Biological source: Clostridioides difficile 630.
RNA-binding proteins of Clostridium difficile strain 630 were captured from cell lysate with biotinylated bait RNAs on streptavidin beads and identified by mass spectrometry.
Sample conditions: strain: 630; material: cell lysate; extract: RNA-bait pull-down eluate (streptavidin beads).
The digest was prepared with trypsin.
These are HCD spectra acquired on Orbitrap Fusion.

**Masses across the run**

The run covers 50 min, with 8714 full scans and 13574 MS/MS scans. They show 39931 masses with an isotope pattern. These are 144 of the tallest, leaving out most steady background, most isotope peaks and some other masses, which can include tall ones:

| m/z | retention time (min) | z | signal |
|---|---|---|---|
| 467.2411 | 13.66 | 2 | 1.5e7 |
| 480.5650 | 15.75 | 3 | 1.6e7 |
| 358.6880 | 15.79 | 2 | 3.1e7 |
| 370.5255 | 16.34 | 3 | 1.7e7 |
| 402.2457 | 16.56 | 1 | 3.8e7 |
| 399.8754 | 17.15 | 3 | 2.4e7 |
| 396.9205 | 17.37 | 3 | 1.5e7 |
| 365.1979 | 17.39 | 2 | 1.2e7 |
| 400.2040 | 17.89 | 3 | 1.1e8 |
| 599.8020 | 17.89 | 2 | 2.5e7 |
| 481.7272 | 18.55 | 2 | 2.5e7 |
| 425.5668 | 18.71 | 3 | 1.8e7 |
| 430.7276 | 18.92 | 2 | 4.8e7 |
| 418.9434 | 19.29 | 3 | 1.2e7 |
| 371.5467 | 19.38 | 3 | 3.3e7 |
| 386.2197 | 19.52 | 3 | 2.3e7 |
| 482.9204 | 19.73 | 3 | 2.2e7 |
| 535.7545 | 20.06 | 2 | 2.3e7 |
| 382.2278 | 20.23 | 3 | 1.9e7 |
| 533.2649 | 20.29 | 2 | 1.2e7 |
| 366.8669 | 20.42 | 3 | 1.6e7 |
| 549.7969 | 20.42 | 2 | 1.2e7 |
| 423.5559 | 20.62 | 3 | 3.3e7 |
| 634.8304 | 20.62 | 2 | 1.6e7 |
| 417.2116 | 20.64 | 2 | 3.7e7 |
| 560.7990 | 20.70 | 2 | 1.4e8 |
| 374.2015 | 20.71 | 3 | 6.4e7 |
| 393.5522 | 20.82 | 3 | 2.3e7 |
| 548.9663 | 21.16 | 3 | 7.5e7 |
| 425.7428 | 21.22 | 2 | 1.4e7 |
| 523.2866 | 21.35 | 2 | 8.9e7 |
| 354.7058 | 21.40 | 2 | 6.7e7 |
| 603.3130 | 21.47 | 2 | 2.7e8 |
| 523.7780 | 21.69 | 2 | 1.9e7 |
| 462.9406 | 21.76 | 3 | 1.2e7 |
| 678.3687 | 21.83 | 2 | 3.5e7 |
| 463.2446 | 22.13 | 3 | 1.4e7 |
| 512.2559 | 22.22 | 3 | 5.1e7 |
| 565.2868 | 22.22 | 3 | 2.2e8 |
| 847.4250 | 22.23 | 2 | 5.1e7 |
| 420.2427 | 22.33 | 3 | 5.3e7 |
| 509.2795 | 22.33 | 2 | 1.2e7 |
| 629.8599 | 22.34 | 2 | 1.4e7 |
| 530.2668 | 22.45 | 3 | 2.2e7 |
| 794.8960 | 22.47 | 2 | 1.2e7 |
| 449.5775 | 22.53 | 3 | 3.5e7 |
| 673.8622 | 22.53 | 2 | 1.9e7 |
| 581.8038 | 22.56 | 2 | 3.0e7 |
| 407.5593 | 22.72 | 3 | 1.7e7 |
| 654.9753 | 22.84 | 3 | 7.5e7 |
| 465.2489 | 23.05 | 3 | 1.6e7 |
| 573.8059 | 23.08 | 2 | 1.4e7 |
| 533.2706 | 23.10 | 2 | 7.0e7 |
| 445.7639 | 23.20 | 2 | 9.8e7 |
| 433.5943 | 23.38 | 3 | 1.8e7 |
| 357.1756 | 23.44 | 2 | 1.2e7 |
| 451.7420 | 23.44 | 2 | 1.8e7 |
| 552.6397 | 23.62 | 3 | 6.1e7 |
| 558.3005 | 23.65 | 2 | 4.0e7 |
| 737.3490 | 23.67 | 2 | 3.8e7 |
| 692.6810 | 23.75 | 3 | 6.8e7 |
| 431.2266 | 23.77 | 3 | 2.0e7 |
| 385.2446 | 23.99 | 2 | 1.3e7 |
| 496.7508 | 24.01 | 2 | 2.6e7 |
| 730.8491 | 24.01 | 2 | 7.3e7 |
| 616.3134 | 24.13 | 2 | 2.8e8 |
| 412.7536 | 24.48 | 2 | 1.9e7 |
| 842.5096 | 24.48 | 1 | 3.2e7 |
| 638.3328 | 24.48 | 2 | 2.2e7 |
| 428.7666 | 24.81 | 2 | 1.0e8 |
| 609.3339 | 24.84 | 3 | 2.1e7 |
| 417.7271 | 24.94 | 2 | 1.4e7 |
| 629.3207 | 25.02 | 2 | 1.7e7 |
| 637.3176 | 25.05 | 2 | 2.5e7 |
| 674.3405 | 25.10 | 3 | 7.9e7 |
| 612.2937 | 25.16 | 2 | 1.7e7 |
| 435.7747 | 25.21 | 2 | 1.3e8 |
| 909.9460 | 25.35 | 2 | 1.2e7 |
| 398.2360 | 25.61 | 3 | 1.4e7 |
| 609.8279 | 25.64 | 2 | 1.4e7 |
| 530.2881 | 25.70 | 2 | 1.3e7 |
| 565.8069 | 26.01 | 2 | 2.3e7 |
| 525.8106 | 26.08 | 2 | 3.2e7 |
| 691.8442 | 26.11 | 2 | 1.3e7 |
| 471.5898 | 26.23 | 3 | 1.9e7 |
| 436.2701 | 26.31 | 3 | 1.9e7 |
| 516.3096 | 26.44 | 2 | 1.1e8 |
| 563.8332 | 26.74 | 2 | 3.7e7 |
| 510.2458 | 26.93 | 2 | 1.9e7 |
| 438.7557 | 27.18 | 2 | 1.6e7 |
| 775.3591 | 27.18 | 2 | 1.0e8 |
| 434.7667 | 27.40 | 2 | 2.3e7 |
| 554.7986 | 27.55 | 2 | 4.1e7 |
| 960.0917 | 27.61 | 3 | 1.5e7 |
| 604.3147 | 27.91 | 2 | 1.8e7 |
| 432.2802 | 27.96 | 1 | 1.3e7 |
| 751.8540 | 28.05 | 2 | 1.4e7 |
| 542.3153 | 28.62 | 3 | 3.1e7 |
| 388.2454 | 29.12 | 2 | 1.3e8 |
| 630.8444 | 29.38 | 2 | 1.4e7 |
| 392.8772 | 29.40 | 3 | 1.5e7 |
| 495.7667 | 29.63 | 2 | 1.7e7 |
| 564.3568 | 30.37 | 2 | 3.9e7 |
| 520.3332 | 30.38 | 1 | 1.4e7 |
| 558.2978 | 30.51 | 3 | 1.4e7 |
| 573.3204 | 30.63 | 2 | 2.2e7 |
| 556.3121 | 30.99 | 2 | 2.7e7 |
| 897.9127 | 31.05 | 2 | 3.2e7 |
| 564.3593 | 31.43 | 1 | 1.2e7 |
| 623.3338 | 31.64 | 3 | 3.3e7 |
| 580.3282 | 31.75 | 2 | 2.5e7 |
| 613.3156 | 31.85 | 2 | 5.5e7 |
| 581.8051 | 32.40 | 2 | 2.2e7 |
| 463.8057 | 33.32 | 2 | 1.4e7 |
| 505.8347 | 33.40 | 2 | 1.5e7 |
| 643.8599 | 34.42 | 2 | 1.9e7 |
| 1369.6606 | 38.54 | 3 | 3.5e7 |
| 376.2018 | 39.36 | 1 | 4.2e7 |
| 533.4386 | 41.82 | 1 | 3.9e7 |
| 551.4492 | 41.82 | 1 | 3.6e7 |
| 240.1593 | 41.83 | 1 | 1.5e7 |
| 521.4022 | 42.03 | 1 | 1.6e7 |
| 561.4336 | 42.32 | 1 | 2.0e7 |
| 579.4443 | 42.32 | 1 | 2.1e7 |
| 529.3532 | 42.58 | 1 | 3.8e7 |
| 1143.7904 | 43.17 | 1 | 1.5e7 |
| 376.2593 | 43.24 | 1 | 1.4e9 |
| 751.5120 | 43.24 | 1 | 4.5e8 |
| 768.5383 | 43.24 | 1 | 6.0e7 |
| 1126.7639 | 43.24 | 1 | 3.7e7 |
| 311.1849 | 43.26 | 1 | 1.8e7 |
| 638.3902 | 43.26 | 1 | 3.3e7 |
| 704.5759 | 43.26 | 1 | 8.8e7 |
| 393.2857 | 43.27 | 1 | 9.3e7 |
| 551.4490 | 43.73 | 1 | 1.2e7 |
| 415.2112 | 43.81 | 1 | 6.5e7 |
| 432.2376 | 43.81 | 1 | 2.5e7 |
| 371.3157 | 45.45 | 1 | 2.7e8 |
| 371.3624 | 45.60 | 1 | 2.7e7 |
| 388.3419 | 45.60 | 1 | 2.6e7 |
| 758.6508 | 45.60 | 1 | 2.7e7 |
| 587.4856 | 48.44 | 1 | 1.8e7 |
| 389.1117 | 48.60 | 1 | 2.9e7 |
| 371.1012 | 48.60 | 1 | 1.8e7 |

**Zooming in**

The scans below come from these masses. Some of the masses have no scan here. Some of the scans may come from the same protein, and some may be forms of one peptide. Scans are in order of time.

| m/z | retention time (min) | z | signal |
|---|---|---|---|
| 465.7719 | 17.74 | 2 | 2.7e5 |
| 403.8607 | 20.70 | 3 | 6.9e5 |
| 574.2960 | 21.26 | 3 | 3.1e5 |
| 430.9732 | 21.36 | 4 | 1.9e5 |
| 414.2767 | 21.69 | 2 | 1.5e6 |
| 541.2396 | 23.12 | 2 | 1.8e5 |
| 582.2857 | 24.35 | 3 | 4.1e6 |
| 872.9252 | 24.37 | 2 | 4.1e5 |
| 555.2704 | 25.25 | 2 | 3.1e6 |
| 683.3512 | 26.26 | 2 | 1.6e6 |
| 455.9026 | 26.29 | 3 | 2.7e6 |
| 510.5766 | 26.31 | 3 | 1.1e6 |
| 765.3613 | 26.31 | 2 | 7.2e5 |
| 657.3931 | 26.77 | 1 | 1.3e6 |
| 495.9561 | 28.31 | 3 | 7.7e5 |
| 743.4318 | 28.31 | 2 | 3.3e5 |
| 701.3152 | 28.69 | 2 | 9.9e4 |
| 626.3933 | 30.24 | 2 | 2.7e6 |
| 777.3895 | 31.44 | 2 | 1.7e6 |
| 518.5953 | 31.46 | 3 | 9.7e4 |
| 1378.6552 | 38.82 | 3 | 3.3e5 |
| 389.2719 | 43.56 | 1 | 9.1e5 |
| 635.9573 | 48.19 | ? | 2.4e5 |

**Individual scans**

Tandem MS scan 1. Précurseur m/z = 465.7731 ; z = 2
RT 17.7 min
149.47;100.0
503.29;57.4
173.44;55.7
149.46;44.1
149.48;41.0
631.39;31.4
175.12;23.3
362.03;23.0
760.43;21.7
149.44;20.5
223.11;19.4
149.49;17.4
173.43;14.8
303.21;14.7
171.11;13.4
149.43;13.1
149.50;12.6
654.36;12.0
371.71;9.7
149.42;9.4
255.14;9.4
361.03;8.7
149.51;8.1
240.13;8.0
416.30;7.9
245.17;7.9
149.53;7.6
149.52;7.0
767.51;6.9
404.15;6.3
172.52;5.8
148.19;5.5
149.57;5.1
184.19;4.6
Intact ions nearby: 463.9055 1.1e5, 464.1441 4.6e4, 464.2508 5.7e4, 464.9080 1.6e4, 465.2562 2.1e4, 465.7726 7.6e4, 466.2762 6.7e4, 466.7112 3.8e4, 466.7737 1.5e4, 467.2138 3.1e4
Leading candidate: GLEKGTGLR
Confidence: 0.80
Other possibilities: something unlisted (prob. 0.20)
Protein: Glycerol-3-phosphate dehydrogenase [NAD(P)+] (gpsA, Q182W5), if the peptide is right
What each peak is: 171.11 is b2; 175.12 is y1; 371.71 is y7-H2O 2+; 503.29 is y5; 631.39 is y6; 760.43 is y7

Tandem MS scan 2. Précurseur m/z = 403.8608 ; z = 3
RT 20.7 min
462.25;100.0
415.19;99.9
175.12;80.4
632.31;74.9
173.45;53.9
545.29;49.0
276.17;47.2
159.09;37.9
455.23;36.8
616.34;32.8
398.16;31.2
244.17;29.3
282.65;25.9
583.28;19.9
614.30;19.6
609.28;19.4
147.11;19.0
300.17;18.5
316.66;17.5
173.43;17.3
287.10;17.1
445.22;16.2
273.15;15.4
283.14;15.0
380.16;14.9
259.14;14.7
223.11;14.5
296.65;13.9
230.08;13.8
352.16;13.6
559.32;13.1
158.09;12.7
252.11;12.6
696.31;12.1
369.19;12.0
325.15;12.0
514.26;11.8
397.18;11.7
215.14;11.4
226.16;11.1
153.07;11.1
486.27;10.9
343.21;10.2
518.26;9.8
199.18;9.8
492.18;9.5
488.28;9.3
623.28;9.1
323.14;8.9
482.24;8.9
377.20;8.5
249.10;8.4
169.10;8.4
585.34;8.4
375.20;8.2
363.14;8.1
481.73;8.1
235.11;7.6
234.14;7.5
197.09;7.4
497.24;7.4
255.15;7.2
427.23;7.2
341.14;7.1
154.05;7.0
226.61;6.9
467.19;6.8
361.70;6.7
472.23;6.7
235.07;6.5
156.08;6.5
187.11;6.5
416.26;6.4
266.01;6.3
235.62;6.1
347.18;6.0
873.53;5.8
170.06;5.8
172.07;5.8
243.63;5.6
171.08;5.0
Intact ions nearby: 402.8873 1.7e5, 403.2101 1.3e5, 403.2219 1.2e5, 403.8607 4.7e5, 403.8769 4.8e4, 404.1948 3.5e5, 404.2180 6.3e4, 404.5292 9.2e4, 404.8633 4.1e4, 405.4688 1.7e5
Leading candidate: KGNDVSM[+15.9949]WTR
Confidence: 0.99
Other possibilities: none in contention
Protein: Glycerol-3-phosphate dehydrogenase [NAD(P)+] (gpsA, Q182W5)
What each peak is: 158.09 is y1-NH3; 159.09 is imm W; 169.10 is b2-NH3; 172.07 is int GN; 175.12 is y1; 187.11 is int VS; 223.11 is y3-NH3 2+; 230.08 is int ND; 235.07 is int SM[+15.9949]; 259.14 is y2-NH3; 276.17 is y2; 283.14 is b3-NH3; 287.10 is int GND; 300.17 is b3; 397.18 is b4-H2O; 398.16 is b4-NH3; 415.19 is b4; 445.22 is y3-NH3; 462.25 is y3; 497.24 is b5-NH3; 514.26 is b5; 545.29 is y4-CH4SO; 583.28 is b6-H2O; 609.28 is y4; 632.31 is y5-CH4SO; 696.31 is y5

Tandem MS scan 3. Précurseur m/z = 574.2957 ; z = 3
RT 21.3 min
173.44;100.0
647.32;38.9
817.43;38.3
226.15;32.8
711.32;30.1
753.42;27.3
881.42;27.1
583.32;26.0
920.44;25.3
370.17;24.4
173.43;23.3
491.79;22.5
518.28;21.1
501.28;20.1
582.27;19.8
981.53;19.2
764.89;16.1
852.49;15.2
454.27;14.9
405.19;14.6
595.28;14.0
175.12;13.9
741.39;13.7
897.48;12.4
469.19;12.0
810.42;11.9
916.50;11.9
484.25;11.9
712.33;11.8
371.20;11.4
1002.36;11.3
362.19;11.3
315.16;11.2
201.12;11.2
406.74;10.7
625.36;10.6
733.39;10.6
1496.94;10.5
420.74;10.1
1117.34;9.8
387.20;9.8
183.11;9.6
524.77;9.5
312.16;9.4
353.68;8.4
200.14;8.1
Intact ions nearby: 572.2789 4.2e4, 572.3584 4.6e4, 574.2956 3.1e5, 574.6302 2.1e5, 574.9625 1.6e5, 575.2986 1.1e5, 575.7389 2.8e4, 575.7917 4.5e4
Leading candidate: KGSNPKEVGIELM[+15.9949]M[+15.9949]R
Confidence: 0.99
Other possibilities: none in contention
Protein: Glycerol-3-phosphate dehydrogenase [NAD(P)+] (gpsA, Q182W5)
What each peak is: 175.12 is y1; 362.19 is b7-H2O 2+; 370.17 is b4-NH3; 371.20 is b7 2+; 387.20 is b4; 405.19 is y3-CH4SO; 420.74 is b8 2+; 469.19 is y3; 484.25 is b5; 518.28 is y4-CH4SO; 582.27 is y4; 647.32 is y5-CH4SO; 711.32 is y5; 741.39 is b7; 764.89 is b14-H2O 2+; 881.42 is y7; 897.48 is b9; 916.50 is y8-CH4SO

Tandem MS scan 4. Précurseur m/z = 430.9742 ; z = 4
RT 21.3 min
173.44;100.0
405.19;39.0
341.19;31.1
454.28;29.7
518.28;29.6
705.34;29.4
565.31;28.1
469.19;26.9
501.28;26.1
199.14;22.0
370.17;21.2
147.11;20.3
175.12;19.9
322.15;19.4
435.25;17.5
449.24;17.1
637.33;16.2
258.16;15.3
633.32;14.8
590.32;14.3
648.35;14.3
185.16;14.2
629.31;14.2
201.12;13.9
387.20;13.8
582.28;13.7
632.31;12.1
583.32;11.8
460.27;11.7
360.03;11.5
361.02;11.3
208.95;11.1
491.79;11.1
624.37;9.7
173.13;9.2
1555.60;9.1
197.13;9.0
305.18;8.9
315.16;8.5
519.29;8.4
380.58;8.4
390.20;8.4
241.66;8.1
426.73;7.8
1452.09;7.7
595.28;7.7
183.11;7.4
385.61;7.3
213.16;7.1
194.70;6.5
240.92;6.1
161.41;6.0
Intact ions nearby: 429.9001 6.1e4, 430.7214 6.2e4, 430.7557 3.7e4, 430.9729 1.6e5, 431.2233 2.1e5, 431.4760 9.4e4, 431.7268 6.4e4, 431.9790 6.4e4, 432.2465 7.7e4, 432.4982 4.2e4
The same neutral mass as scan 3, in a different charge state and at about the same time. Recurring here: that scan's b4, y1, y3 and y4.
Leading candidate: KGSNPKEVGIELM[+15.9949]M[+15.9949]R
Confidence: 0.90
Other possibilities: none in contention
Protein: Glycerol-3-phosphate dehydrogenase [NAD(P)+] (gpsA, Q182W5)
What each peak is: 175.12 is y1; 258.16 is y2-CH4SO; 322.15 is y2; 370.17 is b4-NH3; 387.20 is b4; 405.19 is y3-CH4SO; 449.24 is b9 2+; 469.19 is y3; 518.28 is y4-CH4SO; 582.28 is y4

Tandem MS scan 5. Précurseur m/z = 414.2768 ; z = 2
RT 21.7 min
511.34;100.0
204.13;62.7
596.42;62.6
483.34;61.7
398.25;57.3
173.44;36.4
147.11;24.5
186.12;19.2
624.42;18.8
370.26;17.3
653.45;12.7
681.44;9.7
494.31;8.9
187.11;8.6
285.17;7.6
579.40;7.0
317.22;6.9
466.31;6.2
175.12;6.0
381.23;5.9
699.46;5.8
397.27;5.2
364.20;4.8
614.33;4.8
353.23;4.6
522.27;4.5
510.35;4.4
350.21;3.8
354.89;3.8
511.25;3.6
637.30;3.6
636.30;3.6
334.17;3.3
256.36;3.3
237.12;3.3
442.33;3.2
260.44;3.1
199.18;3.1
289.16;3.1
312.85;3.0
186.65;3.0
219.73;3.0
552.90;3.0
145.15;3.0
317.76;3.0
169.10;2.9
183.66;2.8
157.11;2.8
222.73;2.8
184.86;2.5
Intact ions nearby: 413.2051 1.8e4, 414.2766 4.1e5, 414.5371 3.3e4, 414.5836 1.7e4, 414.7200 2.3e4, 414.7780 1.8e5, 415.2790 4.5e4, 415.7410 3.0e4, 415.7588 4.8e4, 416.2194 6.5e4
Leading candidate: RAGILIGK
Confidence: 0.99
Other possibilities: none in contention
Protein: Glycerol-3-phosphate dehydrogenase [NAD(P)+] (gpsA, Q182W5)
What each peak is: 147.11 is y1; 186.12 is y2-H2O; 187.11 is y2-NH3; 204.13 is y2; 285.17 is b3; 317.22 is y3; 370.26 is a4; 381.23 is b4-NH3; 398.25 is b4; 483.34 is a5; 494.31 is b5-NH3; 511.34 is b5; 596.42 is a6; 624.42 is b6; 653.45 is a7; 681.44 is b7

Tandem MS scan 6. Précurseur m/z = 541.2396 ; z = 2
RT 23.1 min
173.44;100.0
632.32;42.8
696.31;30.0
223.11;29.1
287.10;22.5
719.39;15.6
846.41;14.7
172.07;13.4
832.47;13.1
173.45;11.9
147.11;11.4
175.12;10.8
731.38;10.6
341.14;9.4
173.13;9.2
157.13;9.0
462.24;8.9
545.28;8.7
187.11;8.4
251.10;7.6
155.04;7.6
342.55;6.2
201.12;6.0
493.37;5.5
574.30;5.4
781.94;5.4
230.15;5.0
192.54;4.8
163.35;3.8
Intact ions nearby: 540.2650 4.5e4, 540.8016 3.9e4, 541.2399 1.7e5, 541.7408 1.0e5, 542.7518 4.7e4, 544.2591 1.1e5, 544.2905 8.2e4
Compared with scan 2, this peptide measures about 128.10 Da lighter. The peaks in common include that scan's y1, y3 and y5. Moved by the same mass: scan 2's b3 to 172.07 (b2 here), b4 to 287.10 (b3 here).
Leading candidate: GNDVSM[+15.9949]WTR
Confidence: 0.85
Other possibilities: something unlisted (prob. 0.15)
Protein: Glycerol-3-phosphate dehydrogenase [NAD(P)+] (gpsA, Q182W5)
What each peak is: 155.04 is b2-NH3; 172.07 is b2; 175.12 is y1; 287.10 is b3; 462.24 is y3; 545.28 is y4-CH4SO; 632.32 is y5-CH4SO; 696.31 is y5; 731.38 is y6-CH4SO; 846.41 is y7-CH4SO

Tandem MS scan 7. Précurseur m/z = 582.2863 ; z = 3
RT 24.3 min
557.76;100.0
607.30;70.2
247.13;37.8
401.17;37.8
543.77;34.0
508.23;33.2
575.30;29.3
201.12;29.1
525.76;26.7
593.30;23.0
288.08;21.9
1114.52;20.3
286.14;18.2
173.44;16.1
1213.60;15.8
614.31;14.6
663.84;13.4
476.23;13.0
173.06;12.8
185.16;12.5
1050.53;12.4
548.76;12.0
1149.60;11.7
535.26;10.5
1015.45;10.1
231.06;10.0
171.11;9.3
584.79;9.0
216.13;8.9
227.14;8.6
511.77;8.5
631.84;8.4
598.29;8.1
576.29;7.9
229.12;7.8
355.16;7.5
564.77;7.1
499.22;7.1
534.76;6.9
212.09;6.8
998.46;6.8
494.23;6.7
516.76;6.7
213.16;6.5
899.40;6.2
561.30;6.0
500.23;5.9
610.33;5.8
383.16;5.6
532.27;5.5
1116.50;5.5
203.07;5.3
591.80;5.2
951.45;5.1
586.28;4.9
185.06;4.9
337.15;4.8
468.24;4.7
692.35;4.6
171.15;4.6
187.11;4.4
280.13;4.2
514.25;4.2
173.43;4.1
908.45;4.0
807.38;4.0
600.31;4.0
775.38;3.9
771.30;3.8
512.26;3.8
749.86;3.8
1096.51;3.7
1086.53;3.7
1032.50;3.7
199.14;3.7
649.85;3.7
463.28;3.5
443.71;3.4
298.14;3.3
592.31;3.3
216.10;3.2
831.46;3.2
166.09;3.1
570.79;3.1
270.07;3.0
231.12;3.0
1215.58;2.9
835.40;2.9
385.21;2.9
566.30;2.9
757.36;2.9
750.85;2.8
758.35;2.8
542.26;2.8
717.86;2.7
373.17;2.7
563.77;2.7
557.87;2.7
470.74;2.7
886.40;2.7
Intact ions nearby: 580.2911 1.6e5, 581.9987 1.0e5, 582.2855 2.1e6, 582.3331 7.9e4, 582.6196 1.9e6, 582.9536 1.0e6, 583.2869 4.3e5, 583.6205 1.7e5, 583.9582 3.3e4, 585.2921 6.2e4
Leading candidate: SKKHEM[+15.9949]EEVVLGDDI
Confidence: 0.99
Other possibilities: none in contention
Protein: Glycerol-3-phosphate dehydrogenase [NAD(P)+] (gpsA, Q182W5)
What each peak is: 171.11 is int LG; 171.15 is int VV-CO; 173.06 is int GD; 185.16 is int VL-CO; 199.14 is int VV; 203.07 is int DD-CO; 213.16 is int VL; 216.13 is b2; 229.12 is y2-H2O; 231.06 is int DD; 247.13 is y2; 286.14 is int LGD; 288.08 is int GDD; 385.21 is int VLGD; 401.17 is y4-H2O; 443.71 is b7 2+; 463.28 is b4-H2O; 499.22 is b8-H2O 2+; 508.23 is b8 2+; 514.25 is y5-H2O; 532.27 is y5; 548.76 is b9-H2O 2+; 557.76 is b9 2+; 593.30 is b5-NH3; 598.29 is b10-H2O 2+; 607.30 is b10 2+; 610.33 is b5; 663.84 is b11 2+; 692.35 is b12 2+; 749.86 is b13 2+; 757.36 is b6; 807.38 is b14 2+; 886.40 is b7; 951.45 is b8-CH4SO; 1015.45 is b8; 1086.53 is a9; 1096.51 is b9-H2O; 1114.52 is b9; 1213.60 is b10

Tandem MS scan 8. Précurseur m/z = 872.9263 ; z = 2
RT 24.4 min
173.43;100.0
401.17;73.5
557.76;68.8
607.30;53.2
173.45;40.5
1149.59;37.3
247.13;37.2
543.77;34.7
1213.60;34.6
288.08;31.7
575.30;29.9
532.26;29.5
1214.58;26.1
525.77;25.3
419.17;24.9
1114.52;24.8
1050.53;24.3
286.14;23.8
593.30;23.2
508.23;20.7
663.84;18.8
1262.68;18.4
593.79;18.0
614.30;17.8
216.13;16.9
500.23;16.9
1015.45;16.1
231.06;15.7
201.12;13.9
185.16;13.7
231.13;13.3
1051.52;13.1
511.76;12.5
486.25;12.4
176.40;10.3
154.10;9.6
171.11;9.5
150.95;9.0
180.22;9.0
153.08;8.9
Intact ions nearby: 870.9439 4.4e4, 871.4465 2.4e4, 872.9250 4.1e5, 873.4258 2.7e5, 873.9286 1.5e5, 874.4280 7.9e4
Same neutral mass as scan 7, in a different charge state and at about the same time. Recurring here: scan 7's b8 2+, b9, b9 2+, b10, b10 2+, b11 2+, y2 and y5.
Leading candidate: SKKHEM[+15.9949]EEVVLGDDI
Confidence: 0.90
Other possibilities: none in contention
Protein: Glycerol-3-phosphate dehydrogenase [NAD(P)+] (gpsA, Q182W5)
What each peak is: 171.11 is int LG; 216.13 is b2; 231.06 is int DD; 247.13 is y2; 286.14 is int LGD; 288.08 is int GDD; 401.17 is y4-H2O; 419.17 is y4; 508.23 is b8 2+; 532.26 is y5; 557.76 is b9 2+; 593.30 is b5-NH3; 607.30 is b10 2+; 663.84 is b11 2+; 1015.45 is b8; 1114.52 is b9; 1149.59 is b10-CH4SO; 1213.60 is b10; 1262.68 is b11-CH4SO

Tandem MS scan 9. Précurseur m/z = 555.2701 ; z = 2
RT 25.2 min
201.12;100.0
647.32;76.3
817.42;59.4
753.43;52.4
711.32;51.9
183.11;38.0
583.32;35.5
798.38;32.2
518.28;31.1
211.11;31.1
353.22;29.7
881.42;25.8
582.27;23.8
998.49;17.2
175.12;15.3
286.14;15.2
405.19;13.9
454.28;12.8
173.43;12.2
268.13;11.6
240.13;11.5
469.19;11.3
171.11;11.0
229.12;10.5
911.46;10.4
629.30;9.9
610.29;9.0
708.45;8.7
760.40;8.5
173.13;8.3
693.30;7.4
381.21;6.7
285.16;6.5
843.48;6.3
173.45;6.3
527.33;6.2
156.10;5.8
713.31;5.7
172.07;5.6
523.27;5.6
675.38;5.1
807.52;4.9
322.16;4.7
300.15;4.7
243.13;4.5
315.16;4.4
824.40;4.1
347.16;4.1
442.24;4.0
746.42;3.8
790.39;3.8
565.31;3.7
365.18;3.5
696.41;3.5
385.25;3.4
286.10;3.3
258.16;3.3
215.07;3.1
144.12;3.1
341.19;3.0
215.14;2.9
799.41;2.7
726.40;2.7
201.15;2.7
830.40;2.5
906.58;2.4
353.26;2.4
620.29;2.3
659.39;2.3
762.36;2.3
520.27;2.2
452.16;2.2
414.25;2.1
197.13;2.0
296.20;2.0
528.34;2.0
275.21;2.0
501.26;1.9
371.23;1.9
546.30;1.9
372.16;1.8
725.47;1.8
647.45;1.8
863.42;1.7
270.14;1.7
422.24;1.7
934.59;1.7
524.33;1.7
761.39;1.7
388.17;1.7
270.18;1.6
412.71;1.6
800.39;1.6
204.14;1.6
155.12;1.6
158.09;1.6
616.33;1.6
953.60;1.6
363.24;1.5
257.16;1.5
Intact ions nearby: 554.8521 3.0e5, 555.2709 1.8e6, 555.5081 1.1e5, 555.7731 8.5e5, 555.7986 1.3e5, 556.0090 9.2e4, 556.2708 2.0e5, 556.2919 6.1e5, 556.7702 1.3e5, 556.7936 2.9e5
Relative to scan 3, this peptide measures about 611.34 Da lighter. Shared peaks include scan 3's y1, y3, y4, y5 and y7. Shifted by that mass: scan 3's b9 to 286.14 (b3 here).
Leading candidate: EVGIELM[+15.9949]M[+15.9949]R
Confidence: 0.99
Other possibilities: none in contention
Protein: Glycerol-3-phosphate dehydrogenase [NAD(P)+] (gpsA, Q182W5)
What each peak is: 158.09 is y1-NH3; 175.12 is y1; 201.12 is a2; 211.11 is b2-H2O; 229.12 is b2; 258.16 is y2-CH4SO; 268.13 is b3-H2O; 270.18 is int VGI; 286.14 is b3; 300.15 is int GIE; 322.16 is y2; 347.16 is y5-H2O 2+; 381.21 is b4-H2O; 405.19 is y3-CH4SO; 412.71 is y6 2+; 452.16 is y3-NH3; 469.19 is y3; 518.28 is y4-CH4SO; 582.27 is y4; 647.32 is y5-CH4SO; 693.30 is y5-H2O; 711.32 is y5; 760.40 is y6-CH4SO; 817.42 is y7-CH4SO; 824.40 is y6; 863.42 is y7-H2O; 881.42 is y7

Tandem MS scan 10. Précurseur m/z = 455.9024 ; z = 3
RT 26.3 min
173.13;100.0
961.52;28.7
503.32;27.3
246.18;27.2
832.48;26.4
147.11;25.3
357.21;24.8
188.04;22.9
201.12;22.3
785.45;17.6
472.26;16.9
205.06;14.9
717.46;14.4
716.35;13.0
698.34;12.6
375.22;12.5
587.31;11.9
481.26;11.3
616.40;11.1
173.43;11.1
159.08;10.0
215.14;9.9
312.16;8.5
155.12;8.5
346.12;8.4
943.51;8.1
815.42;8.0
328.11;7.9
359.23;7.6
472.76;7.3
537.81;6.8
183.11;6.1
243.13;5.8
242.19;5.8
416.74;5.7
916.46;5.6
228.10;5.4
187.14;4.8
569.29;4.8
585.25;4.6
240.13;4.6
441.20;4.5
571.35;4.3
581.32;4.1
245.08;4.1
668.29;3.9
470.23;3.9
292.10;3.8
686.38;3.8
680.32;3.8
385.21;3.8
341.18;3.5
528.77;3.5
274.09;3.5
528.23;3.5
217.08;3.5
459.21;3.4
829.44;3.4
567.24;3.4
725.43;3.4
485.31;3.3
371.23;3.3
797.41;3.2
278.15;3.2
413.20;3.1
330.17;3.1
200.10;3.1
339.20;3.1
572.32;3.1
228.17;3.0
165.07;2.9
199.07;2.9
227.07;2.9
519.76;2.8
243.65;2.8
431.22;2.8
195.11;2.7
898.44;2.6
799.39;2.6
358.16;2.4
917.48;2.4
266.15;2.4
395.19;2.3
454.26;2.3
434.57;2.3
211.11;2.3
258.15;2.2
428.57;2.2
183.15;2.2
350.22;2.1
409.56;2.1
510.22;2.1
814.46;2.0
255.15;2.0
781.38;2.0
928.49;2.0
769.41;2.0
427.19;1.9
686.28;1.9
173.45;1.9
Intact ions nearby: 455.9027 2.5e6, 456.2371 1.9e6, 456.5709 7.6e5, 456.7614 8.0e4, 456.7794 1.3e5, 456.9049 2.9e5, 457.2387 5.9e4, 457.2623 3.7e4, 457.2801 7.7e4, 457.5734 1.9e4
Leading candidate: GM[+15.9949]SLEDTLKEVK
Confidence: 0.99
Other possibilities: none in contention
Protein: Glycerol-3-phosphate dehydrogenase [NAD(P)+] (gpsA, Q182W5)
What each peak is: 147.11 is y1; 205.06 is b2; 228.10 is b3-CH4SO; 228.17 is y2-H2O; 243.65 is y4-NH3 2+; 246.18 is y2; 274.09 is b3-H2O; 292.10 is b3; 312.16 is int SLE-H2O; 328.11 is int EDT-H2O; 330.17 is int SLE; 341.18 is b4-CH4SO; 346.12 is int EDT; 350.22 is y6-H2O 2+; 357.21 is y3-H2O; 358.16 is int LED; 359.23 is y6 2+; 371.23 is int LKE; 375.22 is y3; 416.74 is y7 2+; 434.57 is parent-CH4SO 3+; 459.21 is int LEDT; 470.23 is b5-CH4SO; 472.26 is y8-H2O 2+; 481.26 is y8 2+; 485.31 is y4-H2O; 503.32 is y4; 537.81 is y9 2+; 572.32 is y10-H2O 2+; 581.32 is y10 2+; 585.25 is b6-CH4SO; 616.40 is y5; 814.46 is y7-H2O; 832.48 is y7; 943.51 is y8-H2O; 961.52 is y8

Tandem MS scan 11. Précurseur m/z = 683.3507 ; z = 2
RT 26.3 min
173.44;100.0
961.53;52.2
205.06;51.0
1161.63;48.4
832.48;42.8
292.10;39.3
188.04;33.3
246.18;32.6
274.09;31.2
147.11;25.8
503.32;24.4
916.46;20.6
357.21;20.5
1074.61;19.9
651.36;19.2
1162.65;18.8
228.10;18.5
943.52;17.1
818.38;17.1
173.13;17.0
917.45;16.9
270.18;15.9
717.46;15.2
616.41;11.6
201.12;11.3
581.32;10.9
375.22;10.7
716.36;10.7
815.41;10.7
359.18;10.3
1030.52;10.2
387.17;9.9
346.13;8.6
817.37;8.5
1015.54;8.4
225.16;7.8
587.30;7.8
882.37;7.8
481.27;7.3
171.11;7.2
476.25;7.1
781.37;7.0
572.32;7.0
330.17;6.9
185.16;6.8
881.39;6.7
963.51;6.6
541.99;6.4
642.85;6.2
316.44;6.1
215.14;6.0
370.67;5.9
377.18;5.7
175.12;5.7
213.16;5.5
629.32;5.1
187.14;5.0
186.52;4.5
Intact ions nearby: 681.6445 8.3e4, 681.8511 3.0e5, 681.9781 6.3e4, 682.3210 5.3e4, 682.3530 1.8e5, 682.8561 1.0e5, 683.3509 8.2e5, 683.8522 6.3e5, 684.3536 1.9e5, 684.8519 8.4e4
The same neutral mass as scan 10, in a different charge state and at about the same time. The peaks in common include scan 10's y2, y3, y4, y5, y7, y8, y8 2+ and y10 2+.
Leading candidate: GM[+15.9949]SLEDTLKEVK
Confidence: 0.99
Other possibilities: none in contention
Protein: Glycerol-3-phosphate dehydrogenase [NAD(P)+] (gpsA, Q182W5)
What each peak is: 147.11 is y1; 173.13 is int SL-CO; 187.14 is int TL-CO; 201.12 is int SL; 205.06 is b2; 215.14 is int TL; 228.10 is b3-CH4SO; 246.18 is y2; 274.09 is b3-H2O; 292.10 is b3; 330.17 is int SLE; 346.13 is int EDT; 357.21 is y3-H2O; 375.22 is y3; 387.17 is b4-H2O; 481.27 is y8 2+; 503.32 is y4; 572.32 is y10-H2O 2+; 581.32 is y10 2+; 616.41 is y5; 717.46 is y6; 832.48 is y7; 943.52 is y8-H2O; 961.53 is y8; 1074.61 is y9; 1161.63 is y10

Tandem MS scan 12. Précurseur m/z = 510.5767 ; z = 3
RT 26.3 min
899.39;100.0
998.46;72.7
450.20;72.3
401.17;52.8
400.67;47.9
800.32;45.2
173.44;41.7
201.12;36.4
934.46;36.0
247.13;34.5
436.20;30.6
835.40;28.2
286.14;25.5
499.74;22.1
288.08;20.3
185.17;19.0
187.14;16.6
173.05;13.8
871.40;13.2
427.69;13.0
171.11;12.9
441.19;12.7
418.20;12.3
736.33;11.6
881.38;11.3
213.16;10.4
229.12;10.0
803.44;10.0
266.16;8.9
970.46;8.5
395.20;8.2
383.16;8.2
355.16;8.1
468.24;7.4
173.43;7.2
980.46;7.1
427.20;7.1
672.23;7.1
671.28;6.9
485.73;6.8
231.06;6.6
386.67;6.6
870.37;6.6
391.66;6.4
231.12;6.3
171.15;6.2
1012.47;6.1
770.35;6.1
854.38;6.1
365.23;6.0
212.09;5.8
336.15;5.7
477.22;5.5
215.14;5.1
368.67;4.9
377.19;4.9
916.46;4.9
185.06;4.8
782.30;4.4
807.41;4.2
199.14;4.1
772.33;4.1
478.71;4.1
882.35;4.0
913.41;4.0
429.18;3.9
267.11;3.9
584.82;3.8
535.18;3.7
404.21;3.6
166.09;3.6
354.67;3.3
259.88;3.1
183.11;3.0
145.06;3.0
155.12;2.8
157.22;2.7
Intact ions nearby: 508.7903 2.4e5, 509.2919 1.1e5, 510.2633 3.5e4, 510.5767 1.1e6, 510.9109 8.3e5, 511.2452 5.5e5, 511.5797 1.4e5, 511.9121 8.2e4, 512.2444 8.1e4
Against scan 7, the neutral mass is about 215.13 Da lighter. The peaks in common include that scan's y2. Moved by the same mass, divided by the ion's charge: that scan's b5 to 395.20 (b3 here), b7 to 671.28 (b5 here), b7 2+ to 336.15 (b5 2+ here), b8 to 800.32 (b6 here), b8 2+ to 400.67 (b6 2+ here).
Leading candidate: KHEM[+15.9949]EEVVLGDDI
Confidence: 0.99
Other possibilities: none in contention
Protein: Glycerol-3-phosphate dehydrogenase [NAD(P)+] (gpsA, Q182W5)
What each peak is: 145.06 is int GD-CO; 171.11 is int LG; 171.15 is int VV-CO; 173.05 is int GD; 185.17 is int VL-CO; 199.14 is int VV; 213.16 is int VL; 229.12 is y2-H2O; 231.06 is int DD; 247.13 is y2; 266.16 is b2; 267.11 is int HE; 286.14 is int LGD; 288.08 is int GDD; 336.15 is b5 2+; 377.19 is b3-H2O; 391.66 is b6-H2O 2+; 395.20 is b3; 400.67 is b6 2+; 401.17 is y4-H2O; 441.19 is b7-H2O 2+; 450.20 is b7 2+; 499.74 is b8 2+; 671.28 is b5; 736.33 is b6-CH4SO; 772.33 is a6; 800.32 is b6; 835.40 is b7-CH4SO; 871.40 is a7; 881.38 is b7-H2O; 899.39 is b7; 934.46 is b8-CH4SO; 970.46 is a8; 980.46 is b8-H2O; 998.46 is b8

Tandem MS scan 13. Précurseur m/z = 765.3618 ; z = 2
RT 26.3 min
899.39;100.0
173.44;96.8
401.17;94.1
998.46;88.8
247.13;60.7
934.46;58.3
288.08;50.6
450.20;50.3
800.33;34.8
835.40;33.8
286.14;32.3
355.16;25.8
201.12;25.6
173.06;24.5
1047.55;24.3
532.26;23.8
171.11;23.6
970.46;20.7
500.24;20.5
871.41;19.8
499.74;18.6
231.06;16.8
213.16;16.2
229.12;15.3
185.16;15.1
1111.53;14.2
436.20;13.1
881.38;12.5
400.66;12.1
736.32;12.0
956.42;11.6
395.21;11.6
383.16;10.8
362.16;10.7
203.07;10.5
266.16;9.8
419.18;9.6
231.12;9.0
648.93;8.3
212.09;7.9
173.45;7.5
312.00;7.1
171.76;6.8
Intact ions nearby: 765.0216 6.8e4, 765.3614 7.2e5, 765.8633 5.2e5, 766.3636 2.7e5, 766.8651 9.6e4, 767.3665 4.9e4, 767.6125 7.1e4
Same neutral mass as scan 12, in a different charge state and at about the same time. Shared peaks include scan 12's b3, b6, b6 2+, b7, b7 2+, b8, b8 2+ and y2.
Leading candidate: KHEM[+15.9949]EEVVLGDDI
Confidence: 0.99
Other possibilities: none in contention
Protein: Glycerol-3-phosphate dehydrogenase [NAD(P)+] (gpsA, Q182W5)
What each peak is: 171.11 is int LG; 173.06 is int GD; 185.16 is int VL-CO; 203.07 is int DD-CO; 213.16 is int VL; 229.12 is y2-H2O; 231.06 is int DD; 247.13 is y2; 266.16 is b2; 286.14 is int LGD; 288.08 is int GDD; 362.16 is y3; 395.21 is b3; 400.66 is b6 2+; 401.17 is y4-H2O; 419.18 is y4; 450.20 is b7 2+; 499.74 is b8 2+; 500.24 is b8 2+ M+1; 532.26 is y5; 736.32 is b6-CH4SO; 800.33 is b6; 835.40 is b7-CH4SO; 871.41 is a7; 881.38 is b7-H2O; 899.39 is b7; 934.46 is b8-CH4SO; 970.46 is y9-H2O; 998.46 is b8; 1047.55 is b9-CH4SO; 1111.53 is b9

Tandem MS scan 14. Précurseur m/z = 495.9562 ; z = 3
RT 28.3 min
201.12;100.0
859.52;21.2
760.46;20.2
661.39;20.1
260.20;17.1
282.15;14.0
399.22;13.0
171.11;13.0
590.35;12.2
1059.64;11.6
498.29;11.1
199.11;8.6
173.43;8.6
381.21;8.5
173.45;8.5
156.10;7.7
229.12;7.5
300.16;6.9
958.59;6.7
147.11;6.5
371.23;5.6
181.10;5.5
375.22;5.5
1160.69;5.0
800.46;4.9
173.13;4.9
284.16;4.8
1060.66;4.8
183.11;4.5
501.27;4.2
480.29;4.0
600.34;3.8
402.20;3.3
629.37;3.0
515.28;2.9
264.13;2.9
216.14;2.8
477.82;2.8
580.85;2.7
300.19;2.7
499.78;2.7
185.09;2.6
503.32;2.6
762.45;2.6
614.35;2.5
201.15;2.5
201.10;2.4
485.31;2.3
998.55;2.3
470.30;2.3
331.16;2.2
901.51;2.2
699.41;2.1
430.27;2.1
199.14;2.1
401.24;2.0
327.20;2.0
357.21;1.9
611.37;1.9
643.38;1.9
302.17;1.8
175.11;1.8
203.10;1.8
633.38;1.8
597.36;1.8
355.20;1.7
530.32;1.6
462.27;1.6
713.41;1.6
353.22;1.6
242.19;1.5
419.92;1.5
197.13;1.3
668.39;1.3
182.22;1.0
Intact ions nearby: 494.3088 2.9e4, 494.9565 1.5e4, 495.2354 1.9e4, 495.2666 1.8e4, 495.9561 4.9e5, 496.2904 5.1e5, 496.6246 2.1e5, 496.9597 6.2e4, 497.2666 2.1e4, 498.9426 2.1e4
Leading candidate: DIPTTVVVASKDLK
Confidence: 0.99
Other possibilities: none in contention
Protein: Glycerol-3-phosphate dehydrogenase [NAD(P)+] (gpsA, Q182W5)
What each peak is: 147.11 is y1; 171.11 is int VA; 175.11 is int TT-CO; 181.10 is int PT-H2O; 185.09 is int TT-H2O; 199.11 is int PT; 199.14 is int VV; 201.12 is a2; 203.10 is int TT; 216.14 is int SK; 229.12 is b2; 242.19 is y2-H2O; 260.20 is y2; 282.15 is int PTT-H2O; 284.16 is int TTV-H2O; 300.16 is int PTT; 300.19 is int TVV; 302.17 is int TTV; 331.16 is int SKD; 357.21 is y3-H2O; 375.22 is y3; 399.22 is int PTTV; 401.24 is int TTVV; 402.20 is int ASKD; 419.92 is y12 3+; 430.27 is y8 2+; 485.31 is y4-H2O; 498.29 is int PTTVV; 503.32 is y4; 530.32 is y10 2+; 580.85 is y11 2+; 590.35 is y5; 597.36 is int PTTVVV; 629.37 is y12 2+; 643.38 is y6-H2O; 661.39 is y6; 760.46 is y7; 859.52 is y8; 958.59 is y9; 1059.64 is y10; 1160.69 is y11

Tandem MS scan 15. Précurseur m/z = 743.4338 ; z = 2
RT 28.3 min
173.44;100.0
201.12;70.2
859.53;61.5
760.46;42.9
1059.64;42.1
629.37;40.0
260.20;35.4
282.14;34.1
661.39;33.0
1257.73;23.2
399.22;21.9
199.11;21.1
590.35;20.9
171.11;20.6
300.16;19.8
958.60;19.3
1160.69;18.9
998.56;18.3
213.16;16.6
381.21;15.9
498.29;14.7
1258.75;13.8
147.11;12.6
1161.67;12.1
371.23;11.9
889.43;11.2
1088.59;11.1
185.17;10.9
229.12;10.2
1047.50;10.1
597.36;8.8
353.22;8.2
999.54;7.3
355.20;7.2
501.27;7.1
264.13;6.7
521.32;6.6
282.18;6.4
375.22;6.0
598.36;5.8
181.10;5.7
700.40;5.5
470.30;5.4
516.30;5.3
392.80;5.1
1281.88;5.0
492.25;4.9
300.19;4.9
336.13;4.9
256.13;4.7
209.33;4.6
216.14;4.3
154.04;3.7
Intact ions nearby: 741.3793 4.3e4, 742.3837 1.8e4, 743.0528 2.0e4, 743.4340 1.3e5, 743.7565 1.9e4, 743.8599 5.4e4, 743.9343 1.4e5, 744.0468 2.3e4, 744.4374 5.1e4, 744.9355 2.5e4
Same neutral mass as scan 14, at another charge and at about the same time. Recurring here: scan 14's y5, y6, y7, y8, y9, y10, y11 and y12 2+.
Leading candidate: DIPTTVVVASKDLK
Confidence: 0.99
Other possibilities: none in contention
Protein: Glycerol-3-phosphate dehydrogenase [NAD(P)+] (gpsA, Q182W5)
What each peak is: 147.11 is y1; 171.11 is int VA; 181.10 is int PT-H2O; 199.11 is int PT; 201.12 is a2; 216.14 is int SK; 229.12 is b2; 260.20 is y2; 282.14 is int PTT-H2O; 300.16 is int PTT; 300.19 is int TVV; 375.22 is y3; 399.22 is int PTTV; 498.29 is int PTTVV; 521.32 is y10-H2O 2+; 590.35 is y5; 597.36 is int PTTVVV; 629.37 is y12 2+; 661.39 is y6; 760.46 is y7; 859.53 is y8; 958.60 is y9; 1059.64 is y10; 1160.69 is y11; 1257.73 is y12

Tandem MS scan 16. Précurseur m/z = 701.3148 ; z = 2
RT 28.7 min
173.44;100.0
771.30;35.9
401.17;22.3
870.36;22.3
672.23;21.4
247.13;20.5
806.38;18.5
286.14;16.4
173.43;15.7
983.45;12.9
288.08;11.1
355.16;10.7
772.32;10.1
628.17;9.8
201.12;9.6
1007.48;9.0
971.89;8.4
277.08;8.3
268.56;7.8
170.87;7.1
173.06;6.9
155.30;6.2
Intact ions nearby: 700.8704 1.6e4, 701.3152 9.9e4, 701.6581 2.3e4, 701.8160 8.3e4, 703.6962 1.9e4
Compared with scan 12, the neutral mass is about 128.09 Da lighter. Shared peaks include scan 12's y2. Moved by the same mass: that scan's b6 to 672.23 (b5 here), b7 to 771.30 (b6 here), b8 to 870.36 (b7 here).
Leading candidate: HEM[+15.9949]EEVVLGDDI
Confidence: 0.90
Other possibilities: none in contention
Protein: Glycerol-3-phosphate dehydrogenase [NAD(P)+] (gpsA, Q182W5)
What each peak is: 247.13 is y2; 286.14 is int LGD; 288.08 is int GDD; 401.17 is y4-H2O; 672.23 is b5; 771.30 is b6; 870.36 is b7; 983.45 is b8

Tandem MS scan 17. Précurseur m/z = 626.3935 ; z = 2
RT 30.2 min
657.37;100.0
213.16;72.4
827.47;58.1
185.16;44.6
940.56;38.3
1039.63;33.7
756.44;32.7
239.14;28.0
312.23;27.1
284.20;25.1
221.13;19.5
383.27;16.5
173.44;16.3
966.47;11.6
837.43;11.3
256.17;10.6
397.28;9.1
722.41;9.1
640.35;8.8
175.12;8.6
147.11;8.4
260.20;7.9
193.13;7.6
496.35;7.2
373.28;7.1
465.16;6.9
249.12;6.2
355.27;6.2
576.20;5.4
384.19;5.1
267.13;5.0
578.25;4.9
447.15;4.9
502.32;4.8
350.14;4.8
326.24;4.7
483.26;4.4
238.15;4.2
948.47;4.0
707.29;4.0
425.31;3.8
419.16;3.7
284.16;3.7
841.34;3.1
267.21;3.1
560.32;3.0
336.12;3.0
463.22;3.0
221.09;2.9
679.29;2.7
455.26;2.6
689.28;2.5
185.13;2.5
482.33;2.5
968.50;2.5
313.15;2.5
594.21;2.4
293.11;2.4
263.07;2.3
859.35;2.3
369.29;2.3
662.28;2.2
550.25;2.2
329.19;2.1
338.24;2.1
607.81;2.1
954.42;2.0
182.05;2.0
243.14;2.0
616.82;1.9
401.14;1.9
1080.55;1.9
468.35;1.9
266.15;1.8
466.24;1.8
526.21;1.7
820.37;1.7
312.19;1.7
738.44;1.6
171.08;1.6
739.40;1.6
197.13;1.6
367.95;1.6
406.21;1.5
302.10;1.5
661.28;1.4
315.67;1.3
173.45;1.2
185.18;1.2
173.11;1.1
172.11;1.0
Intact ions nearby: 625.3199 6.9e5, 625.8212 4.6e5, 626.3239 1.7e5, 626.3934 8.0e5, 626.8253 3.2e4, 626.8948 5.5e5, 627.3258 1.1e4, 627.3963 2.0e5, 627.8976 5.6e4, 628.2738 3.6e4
Leading candidate: VIVLAVPSQAVR
Confidence: 0.99
Other possibilities: none in contention
Protein: Glycerol-3-phosphate dehydrogenase [NAD(P)+] (gpsA, Q182W5)
What each peak is: 175.12 is y1; 185.13 is int LA; 185.16 is a2; 197.13 is int VP; 213.16 is b2; 266.15 is int VPS-H2O; 284.16 is int VPS; 284.20 is int VLA; 312.23 is b3; 313.15 is int PSQ; 326.24 is int IVL; 329.19 is y6 2+; 383.27 is int VLAV; 384.19 is int PSQA; 425.31 is b4; 468.35 is a5; 483.26 is int PSQAV; 496.35 is b5; 560.32 is y5; 640.35 is y6-NH3; 657.37 is y6; 756.44 is y7; 827.47 is y8; 940.56 is y9; 1039.63 is y10

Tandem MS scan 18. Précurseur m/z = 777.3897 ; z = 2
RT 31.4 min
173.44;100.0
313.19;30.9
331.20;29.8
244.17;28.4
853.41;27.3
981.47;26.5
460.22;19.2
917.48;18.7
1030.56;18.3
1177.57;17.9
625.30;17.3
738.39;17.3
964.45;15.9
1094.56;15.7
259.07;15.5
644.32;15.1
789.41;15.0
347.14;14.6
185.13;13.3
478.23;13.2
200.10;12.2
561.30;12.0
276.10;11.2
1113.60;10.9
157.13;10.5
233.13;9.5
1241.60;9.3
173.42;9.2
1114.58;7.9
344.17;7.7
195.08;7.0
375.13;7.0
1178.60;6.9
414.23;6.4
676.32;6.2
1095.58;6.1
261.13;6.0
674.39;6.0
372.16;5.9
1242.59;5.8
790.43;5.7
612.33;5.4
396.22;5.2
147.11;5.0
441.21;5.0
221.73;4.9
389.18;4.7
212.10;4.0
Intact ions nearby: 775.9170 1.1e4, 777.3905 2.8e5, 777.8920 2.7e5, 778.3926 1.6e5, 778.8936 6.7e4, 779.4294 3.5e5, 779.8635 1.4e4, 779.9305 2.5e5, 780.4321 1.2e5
Leading candidate: IAQM[+15.9949]IQDLFM[+15.9949]SPK
Confidence: 0.99
Other possibilities: none in contention
Protein: Glycerol-3-phosphate dehydrogenase [NAD(P)+] (gpsA, Q182W5)
What each peak is: 147.11 is y1; 157.13 is a2; 185.13 is b2; 200.10 is int AQ; 233.13 is int M[+15.9949]I-CO; 244.17 is y2; 261.13 is int M[+15.9949]I; 276.10 is int QM[+15.9949]; 313.19 is b3; 331.20 is y3; 347.14 is int AQM[+15.9949]; 389.18 is int QM[+15.9949]I; 396.22 is b4-CH4SO; 414.23 is y4-CH4SO; 460.22 is b4; 478.23 is y4; 561.30 is y5-CH4SO; 625.30 is y5; 674.39 is y6-CH4SO; 676.32 is y11-H2O 2+; 738.39 is y6; 789.41 is y7-CH4SO; 853.41 is y7; 917.48 is y8-CH4SO; 964.45 is y8-NH3; 981.47 is y8; 1030.56 is y9-CH4SO; 1094.56 is y9; 1241.60 is y10

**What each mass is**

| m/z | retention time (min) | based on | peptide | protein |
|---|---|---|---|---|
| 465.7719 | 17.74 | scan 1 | GLEKGTGLR (uncertain) | gpsA, if the peptide is right |
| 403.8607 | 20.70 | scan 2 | KGNDVSM[+15.9949]WTR | gpsA |
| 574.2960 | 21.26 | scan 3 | KGSNPKEVGIELM[+15.9949]M[+15.9949]R | gpsA |
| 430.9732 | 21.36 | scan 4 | KGSNPKEVGIELM[+15.9949]M[+15.9949]R | gpsA |
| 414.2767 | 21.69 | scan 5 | RAGILIGK | gpsA |
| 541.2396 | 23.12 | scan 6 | GNDVSM[+15.9949]WTR | gpsA |
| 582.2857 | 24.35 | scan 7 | SKKHEM[+15.9949]EEVVLGDDI | gpsA |
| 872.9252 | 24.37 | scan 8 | SKKHEM[+15.9949]EEVVLGDDI | gpsA |
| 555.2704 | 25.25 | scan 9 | EVGIELM[+15.9949]M[+15.9949]R | gpsA |
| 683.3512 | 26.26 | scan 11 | GM[+15.9949]SLEDTLKEVK | gpsA |
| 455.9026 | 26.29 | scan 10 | GM[+15.9949]SLEDTLKEVK | gpsA |
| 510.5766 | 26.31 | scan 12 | KHEM[+15.9949]EEVVLGDDI | gpsA |
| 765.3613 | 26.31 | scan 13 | KHEM[+15.9949]EEVVLGDDI | gpsA |
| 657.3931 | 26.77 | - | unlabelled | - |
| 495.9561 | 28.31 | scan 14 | DIPTTVVVASKDLK | gpsA |
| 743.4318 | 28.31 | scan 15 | DIPTTVVVASKDLK | gpsA |
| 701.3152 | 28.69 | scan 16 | HEM[+15.9949]EEVVLGDDI | gpsA |
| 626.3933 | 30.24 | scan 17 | VIVLAVPSQAVR | gpsA |
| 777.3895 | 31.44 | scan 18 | IAQM[+15.9949]IQDLFM[+15.9949]SPK | gpsA |
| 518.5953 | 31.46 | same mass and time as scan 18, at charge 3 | IAQM[+15.9949]IQDLFM[+15.9949]SPK | gpsA |
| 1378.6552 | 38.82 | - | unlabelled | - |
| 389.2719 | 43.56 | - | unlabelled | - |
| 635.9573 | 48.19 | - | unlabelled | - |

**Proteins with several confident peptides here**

- Scans 2, 3, 4, 5, 6, 7, 8, 9, 10, 11, 12, 13, 14, 15, 16, 17 and 18: 12 peptides of Glycerol-3-phosphate dehydrogenase [NAD(P)+] (gpsA, Q182W5). These scans cover residues 27-36, 78-89, 148-174, 260-279 and 314-343 of its 343 residues. Scan 1 may belong here too.